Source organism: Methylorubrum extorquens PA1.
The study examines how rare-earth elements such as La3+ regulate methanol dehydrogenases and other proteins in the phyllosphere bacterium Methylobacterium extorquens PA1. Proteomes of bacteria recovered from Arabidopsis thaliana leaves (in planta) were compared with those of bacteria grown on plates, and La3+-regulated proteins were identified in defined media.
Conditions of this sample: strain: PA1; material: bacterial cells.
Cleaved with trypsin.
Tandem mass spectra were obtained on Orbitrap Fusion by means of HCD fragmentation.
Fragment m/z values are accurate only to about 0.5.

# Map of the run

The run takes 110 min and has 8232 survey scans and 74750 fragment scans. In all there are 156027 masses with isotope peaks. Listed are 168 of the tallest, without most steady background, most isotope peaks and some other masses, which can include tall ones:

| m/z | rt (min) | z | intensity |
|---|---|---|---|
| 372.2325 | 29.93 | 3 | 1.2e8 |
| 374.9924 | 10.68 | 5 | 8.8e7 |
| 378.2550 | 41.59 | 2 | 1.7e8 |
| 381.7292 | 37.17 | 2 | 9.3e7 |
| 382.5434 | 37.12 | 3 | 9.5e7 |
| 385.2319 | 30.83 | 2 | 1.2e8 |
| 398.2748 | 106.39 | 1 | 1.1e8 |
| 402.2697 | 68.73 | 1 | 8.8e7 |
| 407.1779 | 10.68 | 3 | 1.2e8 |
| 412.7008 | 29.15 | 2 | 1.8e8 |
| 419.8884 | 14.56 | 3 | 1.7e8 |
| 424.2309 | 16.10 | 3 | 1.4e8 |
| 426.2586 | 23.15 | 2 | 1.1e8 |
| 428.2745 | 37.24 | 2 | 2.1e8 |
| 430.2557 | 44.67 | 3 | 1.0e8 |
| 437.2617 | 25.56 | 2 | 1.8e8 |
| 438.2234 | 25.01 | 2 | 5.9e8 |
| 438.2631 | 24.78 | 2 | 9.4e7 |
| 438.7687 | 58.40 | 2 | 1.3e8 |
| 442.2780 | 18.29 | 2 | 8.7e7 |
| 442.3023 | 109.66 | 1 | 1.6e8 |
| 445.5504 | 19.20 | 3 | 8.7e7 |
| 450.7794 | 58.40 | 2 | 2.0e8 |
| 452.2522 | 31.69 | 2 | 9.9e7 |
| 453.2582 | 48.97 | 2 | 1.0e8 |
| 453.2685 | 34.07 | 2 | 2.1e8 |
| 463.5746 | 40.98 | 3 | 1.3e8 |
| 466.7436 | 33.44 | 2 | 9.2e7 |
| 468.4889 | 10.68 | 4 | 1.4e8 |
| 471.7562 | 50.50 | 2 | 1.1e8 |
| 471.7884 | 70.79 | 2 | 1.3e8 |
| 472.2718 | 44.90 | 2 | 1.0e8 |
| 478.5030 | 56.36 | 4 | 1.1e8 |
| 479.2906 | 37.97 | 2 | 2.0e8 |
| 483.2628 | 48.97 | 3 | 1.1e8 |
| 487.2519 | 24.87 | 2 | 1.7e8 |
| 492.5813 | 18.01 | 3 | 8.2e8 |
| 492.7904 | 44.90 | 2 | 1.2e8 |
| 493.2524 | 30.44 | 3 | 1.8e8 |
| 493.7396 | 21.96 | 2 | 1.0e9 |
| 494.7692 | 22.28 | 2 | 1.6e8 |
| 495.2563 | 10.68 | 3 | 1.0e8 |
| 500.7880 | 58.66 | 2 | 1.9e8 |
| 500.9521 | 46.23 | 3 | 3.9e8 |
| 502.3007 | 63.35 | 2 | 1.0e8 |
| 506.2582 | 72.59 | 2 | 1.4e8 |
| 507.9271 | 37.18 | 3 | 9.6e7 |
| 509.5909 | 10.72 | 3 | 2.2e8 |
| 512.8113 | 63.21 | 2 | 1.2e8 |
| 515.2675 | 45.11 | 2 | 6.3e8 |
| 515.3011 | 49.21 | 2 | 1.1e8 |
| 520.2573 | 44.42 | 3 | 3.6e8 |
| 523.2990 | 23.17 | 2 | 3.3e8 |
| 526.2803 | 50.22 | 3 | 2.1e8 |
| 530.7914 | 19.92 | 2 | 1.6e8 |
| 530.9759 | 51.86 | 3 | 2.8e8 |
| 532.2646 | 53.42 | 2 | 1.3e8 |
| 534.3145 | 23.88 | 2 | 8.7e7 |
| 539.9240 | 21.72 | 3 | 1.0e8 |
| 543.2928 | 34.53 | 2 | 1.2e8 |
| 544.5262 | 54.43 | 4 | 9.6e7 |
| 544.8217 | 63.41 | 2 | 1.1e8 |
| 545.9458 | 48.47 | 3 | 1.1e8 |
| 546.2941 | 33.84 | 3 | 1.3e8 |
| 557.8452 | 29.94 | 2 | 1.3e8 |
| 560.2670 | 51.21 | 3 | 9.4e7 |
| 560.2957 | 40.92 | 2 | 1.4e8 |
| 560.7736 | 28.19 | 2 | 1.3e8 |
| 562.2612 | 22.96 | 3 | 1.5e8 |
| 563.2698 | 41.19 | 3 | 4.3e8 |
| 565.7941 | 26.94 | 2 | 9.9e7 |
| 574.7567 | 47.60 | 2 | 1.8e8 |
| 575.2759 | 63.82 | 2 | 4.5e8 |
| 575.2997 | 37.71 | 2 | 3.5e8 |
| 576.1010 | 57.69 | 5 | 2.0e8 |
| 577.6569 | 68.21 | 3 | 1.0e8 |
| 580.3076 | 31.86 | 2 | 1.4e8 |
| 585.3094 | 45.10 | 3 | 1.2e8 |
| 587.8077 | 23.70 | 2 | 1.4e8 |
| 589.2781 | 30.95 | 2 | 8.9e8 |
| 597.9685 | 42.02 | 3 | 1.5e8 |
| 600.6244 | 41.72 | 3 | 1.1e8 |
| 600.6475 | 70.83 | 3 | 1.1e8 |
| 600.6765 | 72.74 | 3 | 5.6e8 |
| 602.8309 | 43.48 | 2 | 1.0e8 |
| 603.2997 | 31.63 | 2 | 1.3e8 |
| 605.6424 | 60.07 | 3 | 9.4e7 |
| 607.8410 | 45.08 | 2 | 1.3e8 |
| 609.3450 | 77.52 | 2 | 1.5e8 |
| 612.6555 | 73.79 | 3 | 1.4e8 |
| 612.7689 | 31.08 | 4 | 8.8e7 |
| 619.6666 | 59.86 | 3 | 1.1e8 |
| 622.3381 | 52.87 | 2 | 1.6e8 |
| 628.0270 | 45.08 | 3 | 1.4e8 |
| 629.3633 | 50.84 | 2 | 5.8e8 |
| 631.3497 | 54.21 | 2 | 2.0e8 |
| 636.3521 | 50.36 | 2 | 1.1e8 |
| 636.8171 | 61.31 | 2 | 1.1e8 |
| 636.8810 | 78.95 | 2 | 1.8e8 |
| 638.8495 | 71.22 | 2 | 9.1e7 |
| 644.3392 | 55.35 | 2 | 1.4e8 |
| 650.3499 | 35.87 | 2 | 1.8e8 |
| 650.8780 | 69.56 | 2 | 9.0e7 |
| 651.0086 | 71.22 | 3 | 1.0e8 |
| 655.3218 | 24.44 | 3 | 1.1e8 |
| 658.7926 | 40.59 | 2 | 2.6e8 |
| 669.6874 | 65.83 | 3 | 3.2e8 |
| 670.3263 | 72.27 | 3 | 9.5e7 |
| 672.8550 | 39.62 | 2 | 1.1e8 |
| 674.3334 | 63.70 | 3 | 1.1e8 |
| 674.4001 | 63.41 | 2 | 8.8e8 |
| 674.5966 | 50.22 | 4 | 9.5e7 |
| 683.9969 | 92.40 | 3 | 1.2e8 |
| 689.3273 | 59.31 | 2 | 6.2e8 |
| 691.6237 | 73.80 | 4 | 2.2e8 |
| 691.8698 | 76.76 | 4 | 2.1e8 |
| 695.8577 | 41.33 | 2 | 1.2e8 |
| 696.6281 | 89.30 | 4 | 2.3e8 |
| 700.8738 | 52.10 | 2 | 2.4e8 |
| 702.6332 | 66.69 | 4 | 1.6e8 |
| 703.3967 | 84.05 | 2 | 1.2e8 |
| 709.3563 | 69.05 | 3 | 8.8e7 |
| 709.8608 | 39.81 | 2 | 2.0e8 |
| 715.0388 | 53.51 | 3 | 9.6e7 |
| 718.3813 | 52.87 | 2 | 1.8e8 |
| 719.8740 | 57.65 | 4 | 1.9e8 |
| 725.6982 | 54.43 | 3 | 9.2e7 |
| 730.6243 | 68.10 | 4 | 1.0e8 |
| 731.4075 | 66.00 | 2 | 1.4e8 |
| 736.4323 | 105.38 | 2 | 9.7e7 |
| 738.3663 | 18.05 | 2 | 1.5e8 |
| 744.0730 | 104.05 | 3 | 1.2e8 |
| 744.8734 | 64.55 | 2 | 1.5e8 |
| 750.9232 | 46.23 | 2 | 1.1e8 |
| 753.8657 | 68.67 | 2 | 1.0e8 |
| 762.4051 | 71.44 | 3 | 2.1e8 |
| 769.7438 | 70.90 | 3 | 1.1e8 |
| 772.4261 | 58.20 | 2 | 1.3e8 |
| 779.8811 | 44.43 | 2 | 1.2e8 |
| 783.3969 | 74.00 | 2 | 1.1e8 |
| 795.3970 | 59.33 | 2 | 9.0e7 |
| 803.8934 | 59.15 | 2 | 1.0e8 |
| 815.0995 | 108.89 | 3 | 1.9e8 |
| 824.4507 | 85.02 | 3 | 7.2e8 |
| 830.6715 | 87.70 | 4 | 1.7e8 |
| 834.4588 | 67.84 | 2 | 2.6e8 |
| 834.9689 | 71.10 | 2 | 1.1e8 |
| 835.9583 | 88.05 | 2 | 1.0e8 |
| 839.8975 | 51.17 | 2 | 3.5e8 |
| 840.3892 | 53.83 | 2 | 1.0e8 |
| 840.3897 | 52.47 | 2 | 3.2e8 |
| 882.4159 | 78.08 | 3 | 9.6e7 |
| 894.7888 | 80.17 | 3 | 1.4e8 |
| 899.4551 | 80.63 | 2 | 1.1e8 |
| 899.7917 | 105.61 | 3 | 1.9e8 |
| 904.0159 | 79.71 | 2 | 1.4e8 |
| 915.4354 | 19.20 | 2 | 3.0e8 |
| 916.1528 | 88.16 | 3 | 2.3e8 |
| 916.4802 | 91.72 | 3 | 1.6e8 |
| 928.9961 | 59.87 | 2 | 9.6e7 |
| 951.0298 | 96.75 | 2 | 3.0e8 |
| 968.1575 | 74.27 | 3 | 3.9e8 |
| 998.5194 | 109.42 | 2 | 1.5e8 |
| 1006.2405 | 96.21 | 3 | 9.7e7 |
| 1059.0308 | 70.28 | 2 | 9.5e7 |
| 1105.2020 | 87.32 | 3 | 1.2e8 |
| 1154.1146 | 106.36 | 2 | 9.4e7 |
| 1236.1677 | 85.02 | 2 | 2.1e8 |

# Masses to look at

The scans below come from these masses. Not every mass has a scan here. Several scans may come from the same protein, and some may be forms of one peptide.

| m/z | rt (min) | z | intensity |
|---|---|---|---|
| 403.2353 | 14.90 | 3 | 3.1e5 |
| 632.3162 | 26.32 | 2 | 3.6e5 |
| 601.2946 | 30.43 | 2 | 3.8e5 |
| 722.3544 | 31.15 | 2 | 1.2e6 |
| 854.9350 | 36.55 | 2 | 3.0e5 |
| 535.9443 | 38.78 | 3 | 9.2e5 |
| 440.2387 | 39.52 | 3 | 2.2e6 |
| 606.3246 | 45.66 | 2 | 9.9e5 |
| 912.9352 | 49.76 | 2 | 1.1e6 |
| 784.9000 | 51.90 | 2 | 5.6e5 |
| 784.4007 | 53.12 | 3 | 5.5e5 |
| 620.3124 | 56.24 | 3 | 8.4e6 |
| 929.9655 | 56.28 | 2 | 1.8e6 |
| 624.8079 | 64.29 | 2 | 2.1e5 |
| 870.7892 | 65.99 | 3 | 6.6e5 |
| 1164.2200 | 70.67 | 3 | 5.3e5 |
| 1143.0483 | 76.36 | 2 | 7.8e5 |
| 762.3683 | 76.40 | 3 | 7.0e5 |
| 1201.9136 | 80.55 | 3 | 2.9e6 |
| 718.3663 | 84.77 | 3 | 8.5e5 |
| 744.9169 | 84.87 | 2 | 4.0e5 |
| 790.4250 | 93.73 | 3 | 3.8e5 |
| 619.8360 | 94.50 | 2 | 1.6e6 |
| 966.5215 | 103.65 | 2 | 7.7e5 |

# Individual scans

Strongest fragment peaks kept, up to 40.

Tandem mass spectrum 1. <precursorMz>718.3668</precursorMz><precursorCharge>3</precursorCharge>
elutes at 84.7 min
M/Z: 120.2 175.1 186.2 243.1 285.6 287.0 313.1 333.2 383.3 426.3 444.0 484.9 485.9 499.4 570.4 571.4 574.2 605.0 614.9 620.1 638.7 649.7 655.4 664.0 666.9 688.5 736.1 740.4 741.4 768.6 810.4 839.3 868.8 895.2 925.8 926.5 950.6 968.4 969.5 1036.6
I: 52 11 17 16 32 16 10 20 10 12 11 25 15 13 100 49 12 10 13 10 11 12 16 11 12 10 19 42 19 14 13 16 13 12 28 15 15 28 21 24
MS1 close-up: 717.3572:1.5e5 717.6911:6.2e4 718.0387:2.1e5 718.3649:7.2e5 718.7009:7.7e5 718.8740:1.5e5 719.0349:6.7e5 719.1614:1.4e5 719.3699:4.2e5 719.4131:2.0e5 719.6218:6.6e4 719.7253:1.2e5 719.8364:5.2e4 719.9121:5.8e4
Assignments: 175.1 [y1], 570.4 [y5], 285.6 [y5++], 740.4 [y7], 868.8 [y8], 925.8 [y9], 655.4 [b6], 768.6 [b7], 839.3 [b8], 968.4 [b9], 484.9 [b9++], 614.9 [b11++], 736.1 [b14++], 950.6 [b9-H2O], 120.2 [imm. F], 571.4 [y5 iso1], 741.4 [y7 iso1], 969.5 [b9 iso1]
ID: MGHAEELAELFGQGLPANLR
Chance of being right: 99%

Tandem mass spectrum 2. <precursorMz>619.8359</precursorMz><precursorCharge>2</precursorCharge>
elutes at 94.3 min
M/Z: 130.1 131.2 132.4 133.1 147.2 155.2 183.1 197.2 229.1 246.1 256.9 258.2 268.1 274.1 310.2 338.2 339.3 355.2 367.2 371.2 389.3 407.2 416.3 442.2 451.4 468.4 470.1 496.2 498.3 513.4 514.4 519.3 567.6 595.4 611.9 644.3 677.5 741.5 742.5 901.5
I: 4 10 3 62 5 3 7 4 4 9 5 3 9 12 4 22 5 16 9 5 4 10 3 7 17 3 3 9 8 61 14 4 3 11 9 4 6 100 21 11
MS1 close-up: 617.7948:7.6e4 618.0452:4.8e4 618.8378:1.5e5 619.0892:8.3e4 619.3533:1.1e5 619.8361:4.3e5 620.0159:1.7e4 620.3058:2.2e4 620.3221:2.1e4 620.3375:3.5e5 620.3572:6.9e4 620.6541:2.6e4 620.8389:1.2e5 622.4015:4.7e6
Assignments: 147.2 [y1], 246.1 [y2], 416.3 [y4], 513.4 [y5], 644.3 [y6], 741.5 [y7], 371.2 [y7++], 901.5 [y8], 451.4 [y8++], 338.2 [b3], 498.3 [b4], 595.4 [b5], 130.1 [y1-NH3], 229.1 [y2-NH3], 197.2 [a2], 310.2 [a3], 514.4 [y5 iso1], 742.5 [y7 iso1]
ID: [-17.0265]-QLLC[+57.0215]PMPGLVK
Chance of being right: 99%

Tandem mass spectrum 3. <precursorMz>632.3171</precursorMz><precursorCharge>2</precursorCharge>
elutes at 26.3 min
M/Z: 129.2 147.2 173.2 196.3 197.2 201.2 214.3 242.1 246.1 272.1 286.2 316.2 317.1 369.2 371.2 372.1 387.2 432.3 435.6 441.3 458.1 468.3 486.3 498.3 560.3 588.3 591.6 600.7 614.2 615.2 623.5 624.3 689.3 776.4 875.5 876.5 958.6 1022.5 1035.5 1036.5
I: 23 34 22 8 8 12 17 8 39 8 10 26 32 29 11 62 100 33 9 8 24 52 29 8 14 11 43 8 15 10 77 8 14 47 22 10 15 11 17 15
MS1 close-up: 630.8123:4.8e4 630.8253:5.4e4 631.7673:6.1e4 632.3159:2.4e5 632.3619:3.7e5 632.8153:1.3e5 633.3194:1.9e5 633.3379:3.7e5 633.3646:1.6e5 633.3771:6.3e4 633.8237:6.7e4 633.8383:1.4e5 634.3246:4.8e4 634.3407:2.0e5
Assignments: 147.2 [y1], 246.1 [y2], 560.3 [y5], 689.3 [y6], 776.4 [y7], 875.5 [y8], 1022.5 [y9], 242.1 [b2], 129.2 [y1-H2O], 486.3 [y4-NH3], 371.2 [b3-H2O], 372.1 [b3-NH3], 214.3 [a2], 623.5 [p-H2O++], 876.5 [y8 iso1]
ID: QIM[+15.9949]VSEGQEVK
Chance of being right: 99%

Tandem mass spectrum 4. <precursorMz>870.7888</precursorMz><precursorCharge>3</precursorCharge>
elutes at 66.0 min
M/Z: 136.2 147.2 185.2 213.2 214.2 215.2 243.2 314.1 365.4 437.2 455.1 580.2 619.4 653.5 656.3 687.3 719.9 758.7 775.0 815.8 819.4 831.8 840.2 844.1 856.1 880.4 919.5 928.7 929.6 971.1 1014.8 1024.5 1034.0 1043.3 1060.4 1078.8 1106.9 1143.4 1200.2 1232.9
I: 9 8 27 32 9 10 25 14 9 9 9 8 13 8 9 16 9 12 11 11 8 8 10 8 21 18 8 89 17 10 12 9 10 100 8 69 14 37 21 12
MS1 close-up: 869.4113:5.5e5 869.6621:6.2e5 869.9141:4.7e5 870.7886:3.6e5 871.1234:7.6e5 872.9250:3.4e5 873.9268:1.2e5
Assignments: 147.2 [y1], 365.4 [y3], 1060.4 [y11], 815.8 [y16++], 880.4 [y17++], 928.7 [y18++], 619.4 [y18+++], 1014.8 [y20++], 1043.3 [y21++], 1078.8 [y22++], 1143.4 [y23++], 213.2 [b2], 455.1 [b4], 1024.5 [b20++], 1232.9 [b25++], 1034.0 [y21-H2O++], 831.8 [y25-H2O+++], 437.2 [b4-H2O], 185.2 [a2]
ID: VILEAGGDPELANDRGQTPLAGAAFK
Chance of being right: 99%

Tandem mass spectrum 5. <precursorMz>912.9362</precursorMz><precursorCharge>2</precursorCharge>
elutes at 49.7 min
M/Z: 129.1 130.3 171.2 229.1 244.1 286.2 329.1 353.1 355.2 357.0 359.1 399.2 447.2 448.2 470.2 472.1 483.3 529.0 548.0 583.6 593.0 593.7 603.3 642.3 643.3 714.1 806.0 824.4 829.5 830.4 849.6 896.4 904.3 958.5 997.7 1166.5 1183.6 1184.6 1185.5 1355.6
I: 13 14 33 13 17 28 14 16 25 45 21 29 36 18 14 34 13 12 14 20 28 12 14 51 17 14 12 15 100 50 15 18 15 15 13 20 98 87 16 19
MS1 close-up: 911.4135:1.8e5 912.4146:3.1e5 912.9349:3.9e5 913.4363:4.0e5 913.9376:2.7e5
Assignments: 447.2 [y5], 603.3 [y7], 829.5 [y9], 958.5 [y10], 1183.6 [y12], 1355.6 [y14], 714.1 [y15++], 171.2 [b2], 399.2 [b4], 470.2 [b5], 642.3 [b7], 129.1 [y1-H2O], 244.1 [y2-H2O], 1166.5 [y12-NH3], 643.3 [b7 iso1], 830.4 [y9 iso1], 1184.6 [y12 iso1]
ID: IGLDAGDPQEPEGVGAGDK
Chance of being right: 90%

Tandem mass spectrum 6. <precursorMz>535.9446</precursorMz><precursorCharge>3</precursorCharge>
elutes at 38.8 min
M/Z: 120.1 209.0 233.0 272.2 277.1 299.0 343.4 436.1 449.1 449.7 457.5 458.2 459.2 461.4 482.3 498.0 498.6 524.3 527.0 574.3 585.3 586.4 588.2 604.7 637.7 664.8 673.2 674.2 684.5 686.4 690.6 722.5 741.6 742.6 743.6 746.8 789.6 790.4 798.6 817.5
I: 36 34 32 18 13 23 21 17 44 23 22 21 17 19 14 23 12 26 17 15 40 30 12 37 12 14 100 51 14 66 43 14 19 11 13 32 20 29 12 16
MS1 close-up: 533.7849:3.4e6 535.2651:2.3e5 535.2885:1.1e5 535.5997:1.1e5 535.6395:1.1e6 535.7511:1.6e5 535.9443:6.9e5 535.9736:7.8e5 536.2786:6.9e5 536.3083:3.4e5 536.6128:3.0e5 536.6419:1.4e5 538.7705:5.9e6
Assignments: 272.2 [y2], 343.4 [y3], 457.5 [y4], 585.3 [y6], 686.4 [y7], 817.5 [y8], 209.0 [b2], 690.6 [b7], 789.6 [b8]
ID: AHPGVVEVMTGANAPR
Chance of being right: 99%

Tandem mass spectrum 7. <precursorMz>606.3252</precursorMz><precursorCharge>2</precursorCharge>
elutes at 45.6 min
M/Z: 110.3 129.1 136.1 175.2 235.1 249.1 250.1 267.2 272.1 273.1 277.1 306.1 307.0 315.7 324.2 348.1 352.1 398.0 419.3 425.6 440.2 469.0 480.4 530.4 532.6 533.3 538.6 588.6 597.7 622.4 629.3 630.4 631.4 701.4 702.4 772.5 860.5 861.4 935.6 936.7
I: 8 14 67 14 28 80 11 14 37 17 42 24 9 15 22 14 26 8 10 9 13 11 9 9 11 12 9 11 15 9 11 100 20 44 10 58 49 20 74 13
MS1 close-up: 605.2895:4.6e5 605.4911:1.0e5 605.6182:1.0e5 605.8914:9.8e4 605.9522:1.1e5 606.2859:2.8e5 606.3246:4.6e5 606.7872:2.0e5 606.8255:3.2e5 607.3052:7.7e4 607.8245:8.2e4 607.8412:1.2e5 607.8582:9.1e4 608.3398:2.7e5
Assignments: 175.2 [y1], 533.3 [y5], 267.2 [y5++], 630.4 [y6], 315.7 [y6++], 701.4 [y7], 772.5 [y8], 935.6 [y9], 277.1 [b2], 440.2 [b3], 249.1 [a2], 597.7 [p-H2O++], 631.4 [y6 iso1], 702.4 [y7 iso1], 936.7 [y9 iso1]
ID: YLYAAPAVSTR
Chance of being right: 99%

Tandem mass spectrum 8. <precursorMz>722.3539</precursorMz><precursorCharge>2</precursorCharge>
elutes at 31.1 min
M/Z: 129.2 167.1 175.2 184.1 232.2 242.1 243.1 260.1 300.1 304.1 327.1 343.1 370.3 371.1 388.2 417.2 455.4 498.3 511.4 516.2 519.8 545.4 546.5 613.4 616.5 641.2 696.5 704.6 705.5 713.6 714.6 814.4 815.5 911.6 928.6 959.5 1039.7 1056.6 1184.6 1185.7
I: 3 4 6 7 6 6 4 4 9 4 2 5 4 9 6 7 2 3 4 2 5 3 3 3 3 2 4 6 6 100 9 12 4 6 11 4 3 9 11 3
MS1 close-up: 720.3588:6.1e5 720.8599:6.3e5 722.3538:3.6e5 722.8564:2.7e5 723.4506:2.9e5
Assignments: 175.2 [y1], 304.1 [y2], 417.2 [y3], 545.4 [y4], 616.5 [y5], 814.4 [y7], 928.6 [y8], 1056.6 [y9], 1184.6 [y11], 260.1 [b2], 388.2 [b4], 516.2 [b5], 696.5 [y6-NH3], 911.6 [y8-NH3], 1039.7 [y9-NH3], 519.8 [y9-H2O++], 242.1 [b2-H2O], 300.1 [b3-NH3], 370.3 [b4-H2O], 371.1 [b4-NH3], 498.3 [b5-H2O], 613.4 [b6-NH3], 232.2 [a2], 713.6 [p-H2O++], 815.5 [y7 iso1], 1185.7 [y11 iso1]
ID: QMGAQNTPAQLER
Chance of being right: 99%

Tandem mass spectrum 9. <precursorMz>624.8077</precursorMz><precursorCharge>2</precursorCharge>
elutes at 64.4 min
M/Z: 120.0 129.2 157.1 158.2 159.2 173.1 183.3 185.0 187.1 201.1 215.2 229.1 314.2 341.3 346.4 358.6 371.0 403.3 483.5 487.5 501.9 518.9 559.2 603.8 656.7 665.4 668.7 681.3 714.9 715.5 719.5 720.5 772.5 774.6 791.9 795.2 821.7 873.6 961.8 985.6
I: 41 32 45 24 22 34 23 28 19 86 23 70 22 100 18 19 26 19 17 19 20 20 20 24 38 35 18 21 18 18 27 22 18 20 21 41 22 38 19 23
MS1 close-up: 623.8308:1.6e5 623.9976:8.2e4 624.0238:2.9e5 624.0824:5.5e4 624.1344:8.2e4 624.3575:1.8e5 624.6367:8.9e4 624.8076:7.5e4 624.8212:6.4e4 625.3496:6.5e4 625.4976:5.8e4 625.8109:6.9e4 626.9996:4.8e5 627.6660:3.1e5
Assignments: 341.3 [y3], 715.5 [y6], 772.5 [y7], 873.6 [y8], 229.1 [b2], 129.2 [y1-H2O], 201.1 [a2], 120.0 [imm. F]
ID: VEFTGGMWPPK
Chance of being right: 70%

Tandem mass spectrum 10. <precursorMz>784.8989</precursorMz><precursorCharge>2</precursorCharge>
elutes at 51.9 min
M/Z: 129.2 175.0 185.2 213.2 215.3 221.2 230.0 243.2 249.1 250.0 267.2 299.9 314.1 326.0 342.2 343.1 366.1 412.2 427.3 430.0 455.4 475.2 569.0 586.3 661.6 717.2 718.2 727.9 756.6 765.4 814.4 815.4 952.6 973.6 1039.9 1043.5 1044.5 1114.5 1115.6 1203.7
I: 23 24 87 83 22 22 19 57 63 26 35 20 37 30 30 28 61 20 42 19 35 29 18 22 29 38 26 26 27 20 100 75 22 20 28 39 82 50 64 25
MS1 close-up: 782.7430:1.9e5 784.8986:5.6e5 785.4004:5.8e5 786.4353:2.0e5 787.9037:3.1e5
Assignments: 175.0 [y1], 475.2 [y4], 717.2 [y6], 814.4 [y7], 1043.5 [y10], 1114.5 [y11], 213.2 [b2], 326.0 [b3], 455.4 [b4], 185.2 [a2], 427.3 [a4]
ID: VILEAGGDPELANDR
Chance of being right: 99%

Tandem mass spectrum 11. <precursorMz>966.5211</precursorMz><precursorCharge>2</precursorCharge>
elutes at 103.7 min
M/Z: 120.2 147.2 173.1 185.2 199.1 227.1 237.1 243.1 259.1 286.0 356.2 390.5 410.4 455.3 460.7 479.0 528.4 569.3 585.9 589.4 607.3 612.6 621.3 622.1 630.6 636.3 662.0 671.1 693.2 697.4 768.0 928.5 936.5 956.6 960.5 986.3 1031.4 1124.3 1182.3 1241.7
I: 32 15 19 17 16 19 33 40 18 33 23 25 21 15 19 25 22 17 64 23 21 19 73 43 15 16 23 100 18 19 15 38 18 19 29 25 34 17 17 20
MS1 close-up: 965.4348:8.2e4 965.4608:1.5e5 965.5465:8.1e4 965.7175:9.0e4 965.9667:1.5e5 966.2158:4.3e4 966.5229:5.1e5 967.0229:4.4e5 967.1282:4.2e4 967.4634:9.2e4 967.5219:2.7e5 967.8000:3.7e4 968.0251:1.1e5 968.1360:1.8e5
Assignments: 237.1 [y2], 185.2 [b2], 956.6 [b10], 528.4 [b11++], 585.9 [b12++], 1241.7 [b13], 621.3 [b13++], 671.1 [b14++], 356.2 [a4], 479.0 [y4 or b10++], 120.2 [imm. F]
ID: IAAKEGDSLAVDAVILEFA
Chance of being right: 90%

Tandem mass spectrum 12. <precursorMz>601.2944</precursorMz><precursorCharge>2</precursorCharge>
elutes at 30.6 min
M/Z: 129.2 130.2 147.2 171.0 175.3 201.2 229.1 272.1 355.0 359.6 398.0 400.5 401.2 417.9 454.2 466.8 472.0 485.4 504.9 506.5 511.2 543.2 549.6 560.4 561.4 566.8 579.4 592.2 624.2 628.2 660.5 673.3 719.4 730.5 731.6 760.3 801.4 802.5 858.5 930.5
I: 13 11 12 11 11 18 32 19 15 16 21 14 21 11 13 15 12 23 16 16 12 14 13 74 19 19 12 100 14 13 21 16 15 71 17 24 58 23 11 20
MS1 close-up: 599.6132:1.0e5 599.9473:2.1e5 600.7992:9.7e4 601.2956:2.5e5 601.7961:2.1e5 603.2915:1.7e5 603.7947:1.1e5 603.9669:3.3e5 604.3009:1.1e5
Assignments: 175.3 [y1], 560.4 [y5], 673.3 [y6], 730.5 [y7], 801.4 [y8], 930.5 [y9], 272.1 [b3], 401.2 [b4], 543.2 [y5-NH3], 454.2 [b5-H2O], 511.2 [b6-H2O], 624.2 [b7-H2O], 592.2 [p-H2O++], 561.4 [y5 iso1], 731.6 [y7 iso1], 802.5 [y8 iso1]
ID: GDVEAGLGQAER
Chance of being right: 99%

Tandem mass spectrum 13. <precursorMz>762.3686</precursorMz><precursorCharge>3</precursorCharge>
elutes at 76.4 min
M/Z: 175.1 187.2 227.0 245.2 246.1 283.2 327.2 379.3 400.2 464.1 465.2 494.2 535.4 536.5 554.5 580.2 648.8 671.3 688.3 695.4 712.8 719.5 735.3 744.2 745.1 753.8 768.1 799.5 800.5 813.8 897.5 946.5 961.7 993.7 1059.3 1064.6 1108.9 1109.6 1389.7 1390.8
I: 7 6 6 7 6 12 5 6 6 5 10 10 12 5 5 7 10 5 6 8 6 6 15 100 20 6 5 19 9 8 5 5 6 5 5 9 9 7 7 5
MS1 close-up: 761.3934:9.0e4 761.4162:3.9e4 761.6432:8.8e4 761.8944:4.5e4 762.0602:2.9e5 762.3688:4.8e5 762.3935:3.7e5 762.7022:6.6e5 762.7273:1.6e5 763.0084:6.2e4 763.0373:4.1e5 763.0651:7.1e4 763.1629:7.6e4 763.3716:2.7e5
Assignments: 175.1 [y1], 535.4 [y5], 648.8 [y6], 1108.9 [y10], 744.2 [y14++], 799.5 [b8], 1064.6 [b11], 735.3 [y14-H2O++], 536.5 [y5 iso1], 800.5 [b8 iso1]
ID: MQADPNAAPPALDDETLAFAAR
Chance of being right: 90%

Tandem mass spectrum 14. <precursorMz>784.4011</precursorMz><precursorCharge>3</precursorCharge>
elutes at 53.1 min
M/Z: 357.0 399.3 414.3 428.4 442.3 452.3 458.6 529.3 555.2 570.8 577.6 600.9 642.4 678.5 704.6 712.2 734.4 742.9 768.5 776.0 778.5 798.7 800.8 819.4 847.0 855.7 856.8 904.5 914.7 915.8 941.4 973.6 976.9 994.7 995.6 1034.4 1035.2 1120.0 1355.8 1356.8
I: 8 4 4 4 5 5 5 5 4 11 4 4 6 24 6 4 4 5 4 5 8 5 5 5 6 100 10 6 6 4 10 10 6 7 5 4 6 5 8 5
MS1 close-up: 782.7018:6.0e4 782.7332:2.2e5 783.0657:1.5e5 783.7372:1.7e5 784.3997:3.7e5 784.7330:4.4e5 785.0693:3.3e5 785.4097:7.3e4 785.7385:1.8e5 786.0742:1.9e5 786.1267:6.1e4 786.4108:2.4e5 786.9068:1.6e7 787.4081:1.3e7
Against scan 5, this peptide measures about 526.32 Da heavier. Shared peaks include scan 5's b4 and b7. Moved by the same mass: scan 5's y5 to 973.6 (y10 here), y9 to 1355.8 (y14 here).
Assignments: 973.6 [y10], 1355.8 [y14], 678.5 [y14++], 742.9 [y15++], 855.7 [y17++], 570.8 [y17+++], 941.4 [y19++], 399.3 [b4], 642.4 [b7], 452.3 [b5-H2O], 442.3 [a5], 1356.8 [y14 iso1]
ID: IGLDAGDPQEPEGVGAGDKAIVSR
Chance of being right: 90%

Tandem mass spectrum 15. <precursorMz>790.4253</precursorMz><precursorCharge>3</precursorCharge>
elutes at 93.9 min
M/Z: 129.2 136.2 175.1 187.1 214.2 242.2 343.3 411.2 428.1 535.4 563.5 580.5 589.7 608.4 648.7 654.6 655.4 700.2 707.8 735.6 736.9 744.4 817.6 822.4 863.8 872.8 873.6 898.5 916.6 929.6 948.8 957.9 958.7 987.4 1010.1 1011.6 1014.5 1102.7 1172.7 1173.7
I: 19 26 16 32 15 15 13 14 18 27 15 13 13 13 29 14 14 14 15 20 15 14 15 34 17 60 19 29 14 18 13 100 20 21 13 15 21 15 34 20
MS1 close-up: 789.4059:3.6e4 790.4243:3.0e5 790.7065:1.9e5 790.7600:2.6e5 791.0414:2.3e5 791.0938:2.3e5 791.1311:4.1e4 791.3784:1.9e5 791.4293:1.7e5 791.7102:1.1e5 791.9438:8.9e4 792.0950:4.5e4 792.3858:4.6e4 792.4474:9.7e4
Assignments: 175.1 [y1], 654.6 [y6], 817.6 [y7], 916.6 [y8], 987.4 [y9], 1172.7 [y11], 707.8 [y14++], 822.4 [y17++], 872.8 [y18++], 957.9 [y20++], 1014.5 [y21++], 214.2 [b3], 343.3 [b4], 898.5 [y8-H2O], 608.4 [b7-H2O], 129.2 [a2], 136.2 [imm. Y], 1173.7 [y11 iso1]
ID: GVGEIGITGTAGAIANAVYHATGIR
Chance of being right: 99%

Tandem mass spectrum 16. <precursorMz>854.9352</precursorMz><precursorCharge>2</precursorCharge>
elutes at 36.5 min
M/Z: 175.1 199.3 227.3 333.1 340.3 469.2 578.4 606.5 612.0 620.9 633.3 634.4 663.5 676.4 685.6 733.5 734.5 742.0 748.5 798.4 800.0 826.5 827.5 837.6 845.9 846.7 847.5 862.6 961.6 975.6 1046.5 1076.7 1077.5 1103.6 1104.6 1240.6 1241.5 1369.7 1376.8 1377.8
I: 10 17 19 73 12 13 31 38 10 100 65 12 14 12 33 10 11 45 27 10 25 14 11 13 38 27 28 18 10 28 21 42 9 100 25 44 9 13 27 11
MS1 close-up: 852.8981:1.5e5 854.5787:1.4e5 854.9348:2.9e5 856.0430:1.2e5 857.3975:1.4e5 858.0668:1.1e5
Assignments: 175.1 [y1], 333.1 [y3], 633.3 [y7], 748.5 [y8], 847.5 [y9], 975.6 [y10], 1046.5 [y11], 1103.6 [y12], 1240.6 [y13], 620.9 [y13++], 1369.7 [y14], 685.6 [y14++], 742.0 [y15++], 798.4 [y16++], 227.3 [b2], 340.3 [b3], 469.2 [b4], 606.5 [b5], 663.5 [b6], 734.5 [b7], 862.6 [b8], 961.6 [b9], 1076.7 [b10], 1376.8 [b14], 612.0 [y13-H2O++], 676.4 [y14-H2O++], 199.3 [a2], 578.4 [a5], 845.9 [p-H2O++], 634.4 [y7 iso1], 1077.5 [b10 iso1], 1104.6 [y12 iso1], 1241.5 [y13 iso1], 1377.8 [b14 iso1]
ID: LLLEHGAQVDGAGDGTR
Chance of being right: 99%

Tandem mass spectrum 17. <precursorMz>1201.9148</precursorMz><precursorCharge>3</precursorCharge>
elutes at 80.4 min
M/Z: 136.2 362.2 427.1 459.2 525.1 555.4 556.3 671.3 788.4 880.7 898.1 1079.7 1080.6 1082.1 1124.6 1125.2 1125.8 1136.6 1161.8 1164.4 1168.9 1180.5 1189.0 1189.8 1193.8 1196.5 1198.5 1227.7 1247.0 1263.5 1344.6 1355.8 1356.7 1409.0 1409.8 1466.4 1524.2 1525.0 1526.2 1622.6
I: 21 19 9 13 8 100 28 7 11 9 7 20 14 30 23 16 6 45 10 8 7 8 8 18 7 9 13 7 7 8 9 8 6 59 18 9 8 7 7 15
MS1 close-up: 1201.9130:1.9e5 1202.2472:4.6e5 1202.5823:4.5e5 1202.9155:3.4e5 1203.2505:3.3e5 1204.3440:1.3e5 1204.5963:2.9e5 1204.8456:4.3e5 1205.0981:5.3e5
Assignments: 555.4 [y5], 1079.7 [y11], 1355.8 [y13], 1124.6 [y22++], 1189.0 [y23++], 1247.0 [y24++], 1409.0 [y27++], 1466.4 [y28++], 1524.2 [y29++], 362.2 [b3], 459.2 [b4], 788.4 [b7], 1227.7 [b11], 1125.2 [b21++], 1263.5 [b23++], 136.2 [imm. Y], 556.3 [y5 iso1], 1080.6 [y11 iso1]
ID: TPYPVDDPNIDEPRGPGSEPDYLPGGPTDPGIRL
Chance of being right: 90%

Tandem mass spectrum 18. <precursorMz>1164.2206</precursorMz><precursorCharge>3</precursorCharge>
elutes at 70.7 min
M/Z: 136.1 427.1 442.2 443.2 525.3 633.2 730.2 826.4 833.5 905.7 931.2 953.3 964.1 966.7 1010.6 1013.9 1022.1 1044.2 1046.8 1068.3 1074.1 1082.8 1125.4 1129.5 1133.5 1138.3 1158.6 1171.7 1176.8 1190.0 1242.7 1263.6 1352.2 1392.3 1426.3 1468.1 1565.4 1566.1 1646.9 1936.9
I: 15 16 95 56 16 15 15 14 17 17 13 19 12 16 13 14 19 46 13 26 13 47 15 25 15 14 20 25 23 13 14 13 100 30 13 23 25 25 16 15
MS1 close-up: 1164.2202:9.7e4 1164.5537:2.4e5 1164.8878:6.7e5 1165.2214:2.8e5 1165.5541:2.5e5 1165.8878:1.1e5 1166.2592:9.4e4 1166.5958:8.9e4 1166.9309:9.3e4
Relative to scan 17, this peptide measures about 113.08 Da lighter. Recurring here: that scan's b21++ and b23++. Shifted by that mass, divided by the ion's charge: scan 17's y5 to 442.2 (y4 here), y11 to 966.7 (y10 here), y13 to 1242.7 (y12 here), y22++ to 1068.3 (y21++ here), y24++ to 1190.0 (y23++ here).
Assignments: 442.2 [y4], 966.7 [y10], 1242.7 [y12], 1068.3 [y21++], 1190.0 [y23++], 1352.2 [y26++], 1044.2 [y30+++], 1646.9 [y31++], 1125.4 [b21++], 1263.6 [b23++], 1468.1 [b28++], 1158.6 [p-H2O+++], 136.1 [imm. Y]
ID: TPYPVDDPNIDEPRGPGSEPDYLPGGPTDPGIR
Chance of being right: 90%

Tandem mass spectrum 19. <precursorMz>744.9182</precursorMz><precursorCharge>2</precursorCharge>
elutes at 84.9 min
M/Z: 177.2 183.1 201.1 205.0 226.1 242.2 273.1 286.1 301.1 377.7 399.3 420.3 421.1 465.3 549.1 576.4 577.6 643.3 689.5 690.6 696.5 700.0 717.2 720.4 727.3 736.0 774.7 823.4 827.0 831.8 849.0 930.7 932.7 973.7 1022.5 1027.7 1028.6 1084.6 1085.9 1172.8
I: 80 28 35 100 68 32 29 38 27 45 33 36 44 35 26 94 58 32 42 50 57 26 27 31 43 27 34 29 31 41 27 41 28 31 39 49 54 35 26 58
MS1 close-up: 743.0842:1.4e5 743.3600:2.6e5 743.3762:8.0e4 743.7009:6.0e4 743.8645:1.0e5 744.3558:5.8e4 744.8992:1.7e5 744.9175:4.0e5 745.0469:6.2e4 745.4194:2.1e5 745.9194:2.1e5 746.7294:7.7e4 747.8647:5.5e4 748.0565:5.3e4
Assignments: 420.3 [y4], 576.4 [y6], 689.5 [y7], 930.7 [y9], 1027.7 [y10], 1084.6 [y11], 205.0 [b2], 177.2 [a2], 736.0 [p-H2O++]
ID: GFLSGPQILGVMAAK
Chance of being right: 99%

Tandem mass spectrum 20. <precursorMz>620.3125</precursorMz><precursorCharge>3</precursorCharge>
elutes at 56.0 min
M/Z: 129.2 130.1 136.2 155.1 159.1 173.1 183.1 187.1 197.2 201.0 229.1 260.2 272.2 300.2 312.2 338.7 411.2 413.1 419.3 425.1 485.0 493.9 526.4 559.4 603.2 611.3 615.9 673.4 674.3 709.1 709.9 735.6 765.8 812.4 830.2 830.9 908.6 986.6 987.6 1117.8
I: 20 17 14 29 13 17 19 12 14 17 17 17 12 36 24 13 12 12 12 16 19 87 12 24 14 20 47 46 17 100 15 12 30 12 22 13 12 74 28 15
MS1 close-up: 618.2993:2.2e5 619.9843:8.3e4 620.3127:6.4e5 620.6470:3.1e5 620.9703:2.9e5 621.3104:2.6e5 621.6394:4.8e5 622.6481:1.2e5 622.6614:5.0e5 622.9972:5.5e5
Assignments: 419.3 [y5], 986.6 [y10], 493.9 [y10++], 559.4 [y11++], 615.9 [y12++], 411.2 [y12+++], 673.4 [y13++], 709.1 [y14++], 765.8 [y15++], 830.2 [y16++], 201.0 [b2], 129.2 [y1-H2O], 187.1 [y2-NH3], 183.1 [b2-H2O], 312.2 [b3-H2O], 611.3 [b6-H2O], 526.4 [b10-H2O++], 173.1 [a2], 987.6 [y10 iso1]
ID: EAELADLMPVKENAGSGK
Chance of being right: 90%

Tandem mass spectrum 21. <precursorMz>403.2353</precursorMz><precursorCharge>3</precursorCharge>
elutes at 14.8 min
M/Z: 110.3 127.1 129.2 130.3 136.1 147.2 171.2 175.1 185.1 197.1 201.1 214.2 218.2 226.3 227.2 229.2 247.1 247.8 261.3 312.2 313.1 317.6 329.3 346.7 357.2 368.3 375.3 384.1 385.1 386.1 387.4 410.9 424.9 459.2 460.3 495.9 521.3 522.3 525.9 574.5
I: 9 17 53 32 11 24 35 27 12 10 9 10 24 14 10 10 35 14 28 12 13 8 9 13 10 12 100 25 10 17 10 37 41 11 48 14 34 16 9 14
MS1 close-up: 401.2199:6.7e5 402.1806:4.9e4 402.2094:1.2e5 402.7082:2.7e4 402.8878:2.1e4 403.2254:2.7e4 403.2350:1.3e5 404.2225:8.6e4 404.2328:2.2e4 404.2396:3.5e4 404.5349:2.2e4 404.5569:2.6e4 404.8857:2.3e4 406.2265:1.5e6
Assignments: 147.2 [y1], 218.2 [y2], 459.2 [y5], 574.5 [y6], 214.2 [b2], 313.1 [b3], 384.1 [b4], 521.3 [b5], 261.3 [b5++], 317.6 [b6++], 375.3 [b7++], 424.9 [b8++], 460.3 [b9++], 495.9 [b10++], 129.2 [y1-H2O], 201.1 [y2-NH3], 197.1 [b2-NH3]
ID: GRVAHLDVAAAK
Chance of being right: 99%

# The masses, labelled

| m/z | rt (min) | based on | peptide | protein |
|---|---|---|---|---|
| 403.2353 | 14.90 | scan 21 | GRVAHLDVAAAK | a variant or close relative of Aldehyde oxidase and xanthine dehydrogenase molybdopterin binding (B7KRE4) |
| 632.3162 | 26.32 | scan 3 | QIM[+15.9949]VSEGQEVK | propionyl-CoA carboxylase (B7KT29) |
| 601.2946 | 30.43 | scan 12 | GDVEAGLGQAER | Aldehyde oxidase and xanthine dehydrogenase molybdopterin binding (B7KRE4) |
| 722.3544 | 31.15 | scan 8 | QMGAQNTPAQLER | Ankyrin repeat domain-containing protein (A0AAX3WF96) |
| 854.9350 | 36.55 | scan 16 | LLLEHGAQVDGAGDGTR | Ankyrin repeat domain-containing protein (A0AAX3WF96) |
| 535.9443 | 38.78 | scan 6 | AHPGVVEVMTGANAPR | Aldehyde oxidase and xanthine dehydrogenase molybdopterin binding (B7KRE4) |
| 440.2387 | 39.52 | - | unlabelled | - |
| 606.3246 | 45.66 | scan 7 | YLYAAPAVSTR | Aldehyde oxidase and xanthine dehydrogenase molybdopterin binding (B7KRE4) |
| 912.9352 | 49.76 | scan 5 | IGLDAGDPQEPEGVGAGDK | Aldehyde oxidase and xanthine dehydrogenase molybdopterin binding (B7KRE4) |
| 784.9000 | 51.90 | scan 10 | VILEAGGDPELANDR | Ankyrin repeat domain-containing protein (A0AAX3WF96) |
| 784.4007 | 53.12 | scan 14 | IGLDAGDPQEPEGVGAGDKAIVSR | Aldehyde oxidase and xanthine dehydrogenase molybdopterin binding (B7KRE4) |
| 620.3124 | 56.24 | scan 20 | EAELADLMPVKENAGSGK | propionyl-CoA carboxylase (B7KT29) |
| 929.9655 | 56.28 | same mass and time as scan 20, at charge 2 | EAELADLMPVKENAGSGK | propionyl-CoA carboxylase (B7KT29) |
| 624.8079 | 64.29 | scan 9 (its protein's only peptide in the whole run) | VEFTGGMWPPK (uncertain) | coxC, if the peptide is right (rests on one peptide) |
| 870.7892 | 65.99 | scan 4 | VILEAGGDPELANDRGQTPLAGAAFK | Ankyrin repeat domain-containing protein (A0AAX3WF96) |
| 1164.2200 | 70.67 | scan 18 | TPYPVDDPNIDEPRGPGSEPDYLPGGPTDPGIR | Uncharacterized protein (A0A1P8QK80) |
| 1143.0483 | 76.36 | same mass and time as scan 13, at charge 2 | MQADPNAAPPALDDETLAFAAR | Ankyrin repeat domain-containing protein (A0AAX3WF96) |
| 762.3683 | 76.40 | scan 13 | MQADPNAAPPALDDETLAFAAR | Ankyrin repeat domain-containing protein (A0AAX3WF96) |
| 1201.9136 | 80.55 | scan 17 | TPYPVDDPNIDEPRGPGSEPDYLPGGPTDPGIRL | Uncharacterized protein (A0A1P8QK80) |
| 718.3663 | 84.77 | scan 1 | MGHAEELAELFGQGLPANLR | Ankyrin repeat domain-containing protein (A0AAX3WF96) |
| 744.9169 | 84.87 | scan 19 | GFLSGPQILGVMAAK | Aldehyde oxidase and xanthine dehydrogenase molybdopterin binding (B7KRE4) |
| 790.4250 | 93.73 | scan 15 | GVGEIGITGTAGAIANAVYHATGIR | Aldehyde oxidase and xanthine dehydrogenase molybdopterin binding (B7KRE4) |
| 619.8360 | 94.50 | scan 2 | [-17.0265]-QLLC[+57.0215]PMPGLVK | propionyl-CoA carboxylase (B7KT29) |
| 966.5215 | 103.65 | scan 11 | IAAKEGDSLAVDAVILEFA | propionyl-CoA carboxylase (B7KT29) |

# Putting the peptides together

- Scans 1, 4, 8, 10, 13 and 16: 6 peptides of Ankyrin repeat domain-containing protein (KEC54_22840, A0AAX3WF96, Methylorubrum extorquens). These scans cover residues 1-22, 29-48, 70-95, 103-119 and 160-172 of its 180 residues.
- Scans 2, 3, 11 and 20: 4 peptides of propionyl-CoA carboxylase (Mchl_3221, B7KT29, Methylorubrum extorquens). These scans cover residues 582-621 and 649-667 of its 667 residues.
- Scans 5, 6, 7, 12, 14, 15, 19 and 21: 8 peptides of Aldehyde oxidase and xanthine dehydrogenase molybdopterin binding (Mchl_3042, B7KRE4, Methylorubrum extorquens) or of its close relatives.
- Scans 17 and 18: 2 peptides of Uncharacterized protein (KEC54_04410, A0A1P8QK80, Methylorubrum extorquens). These scans cover residues 40-73 of its 73 residues.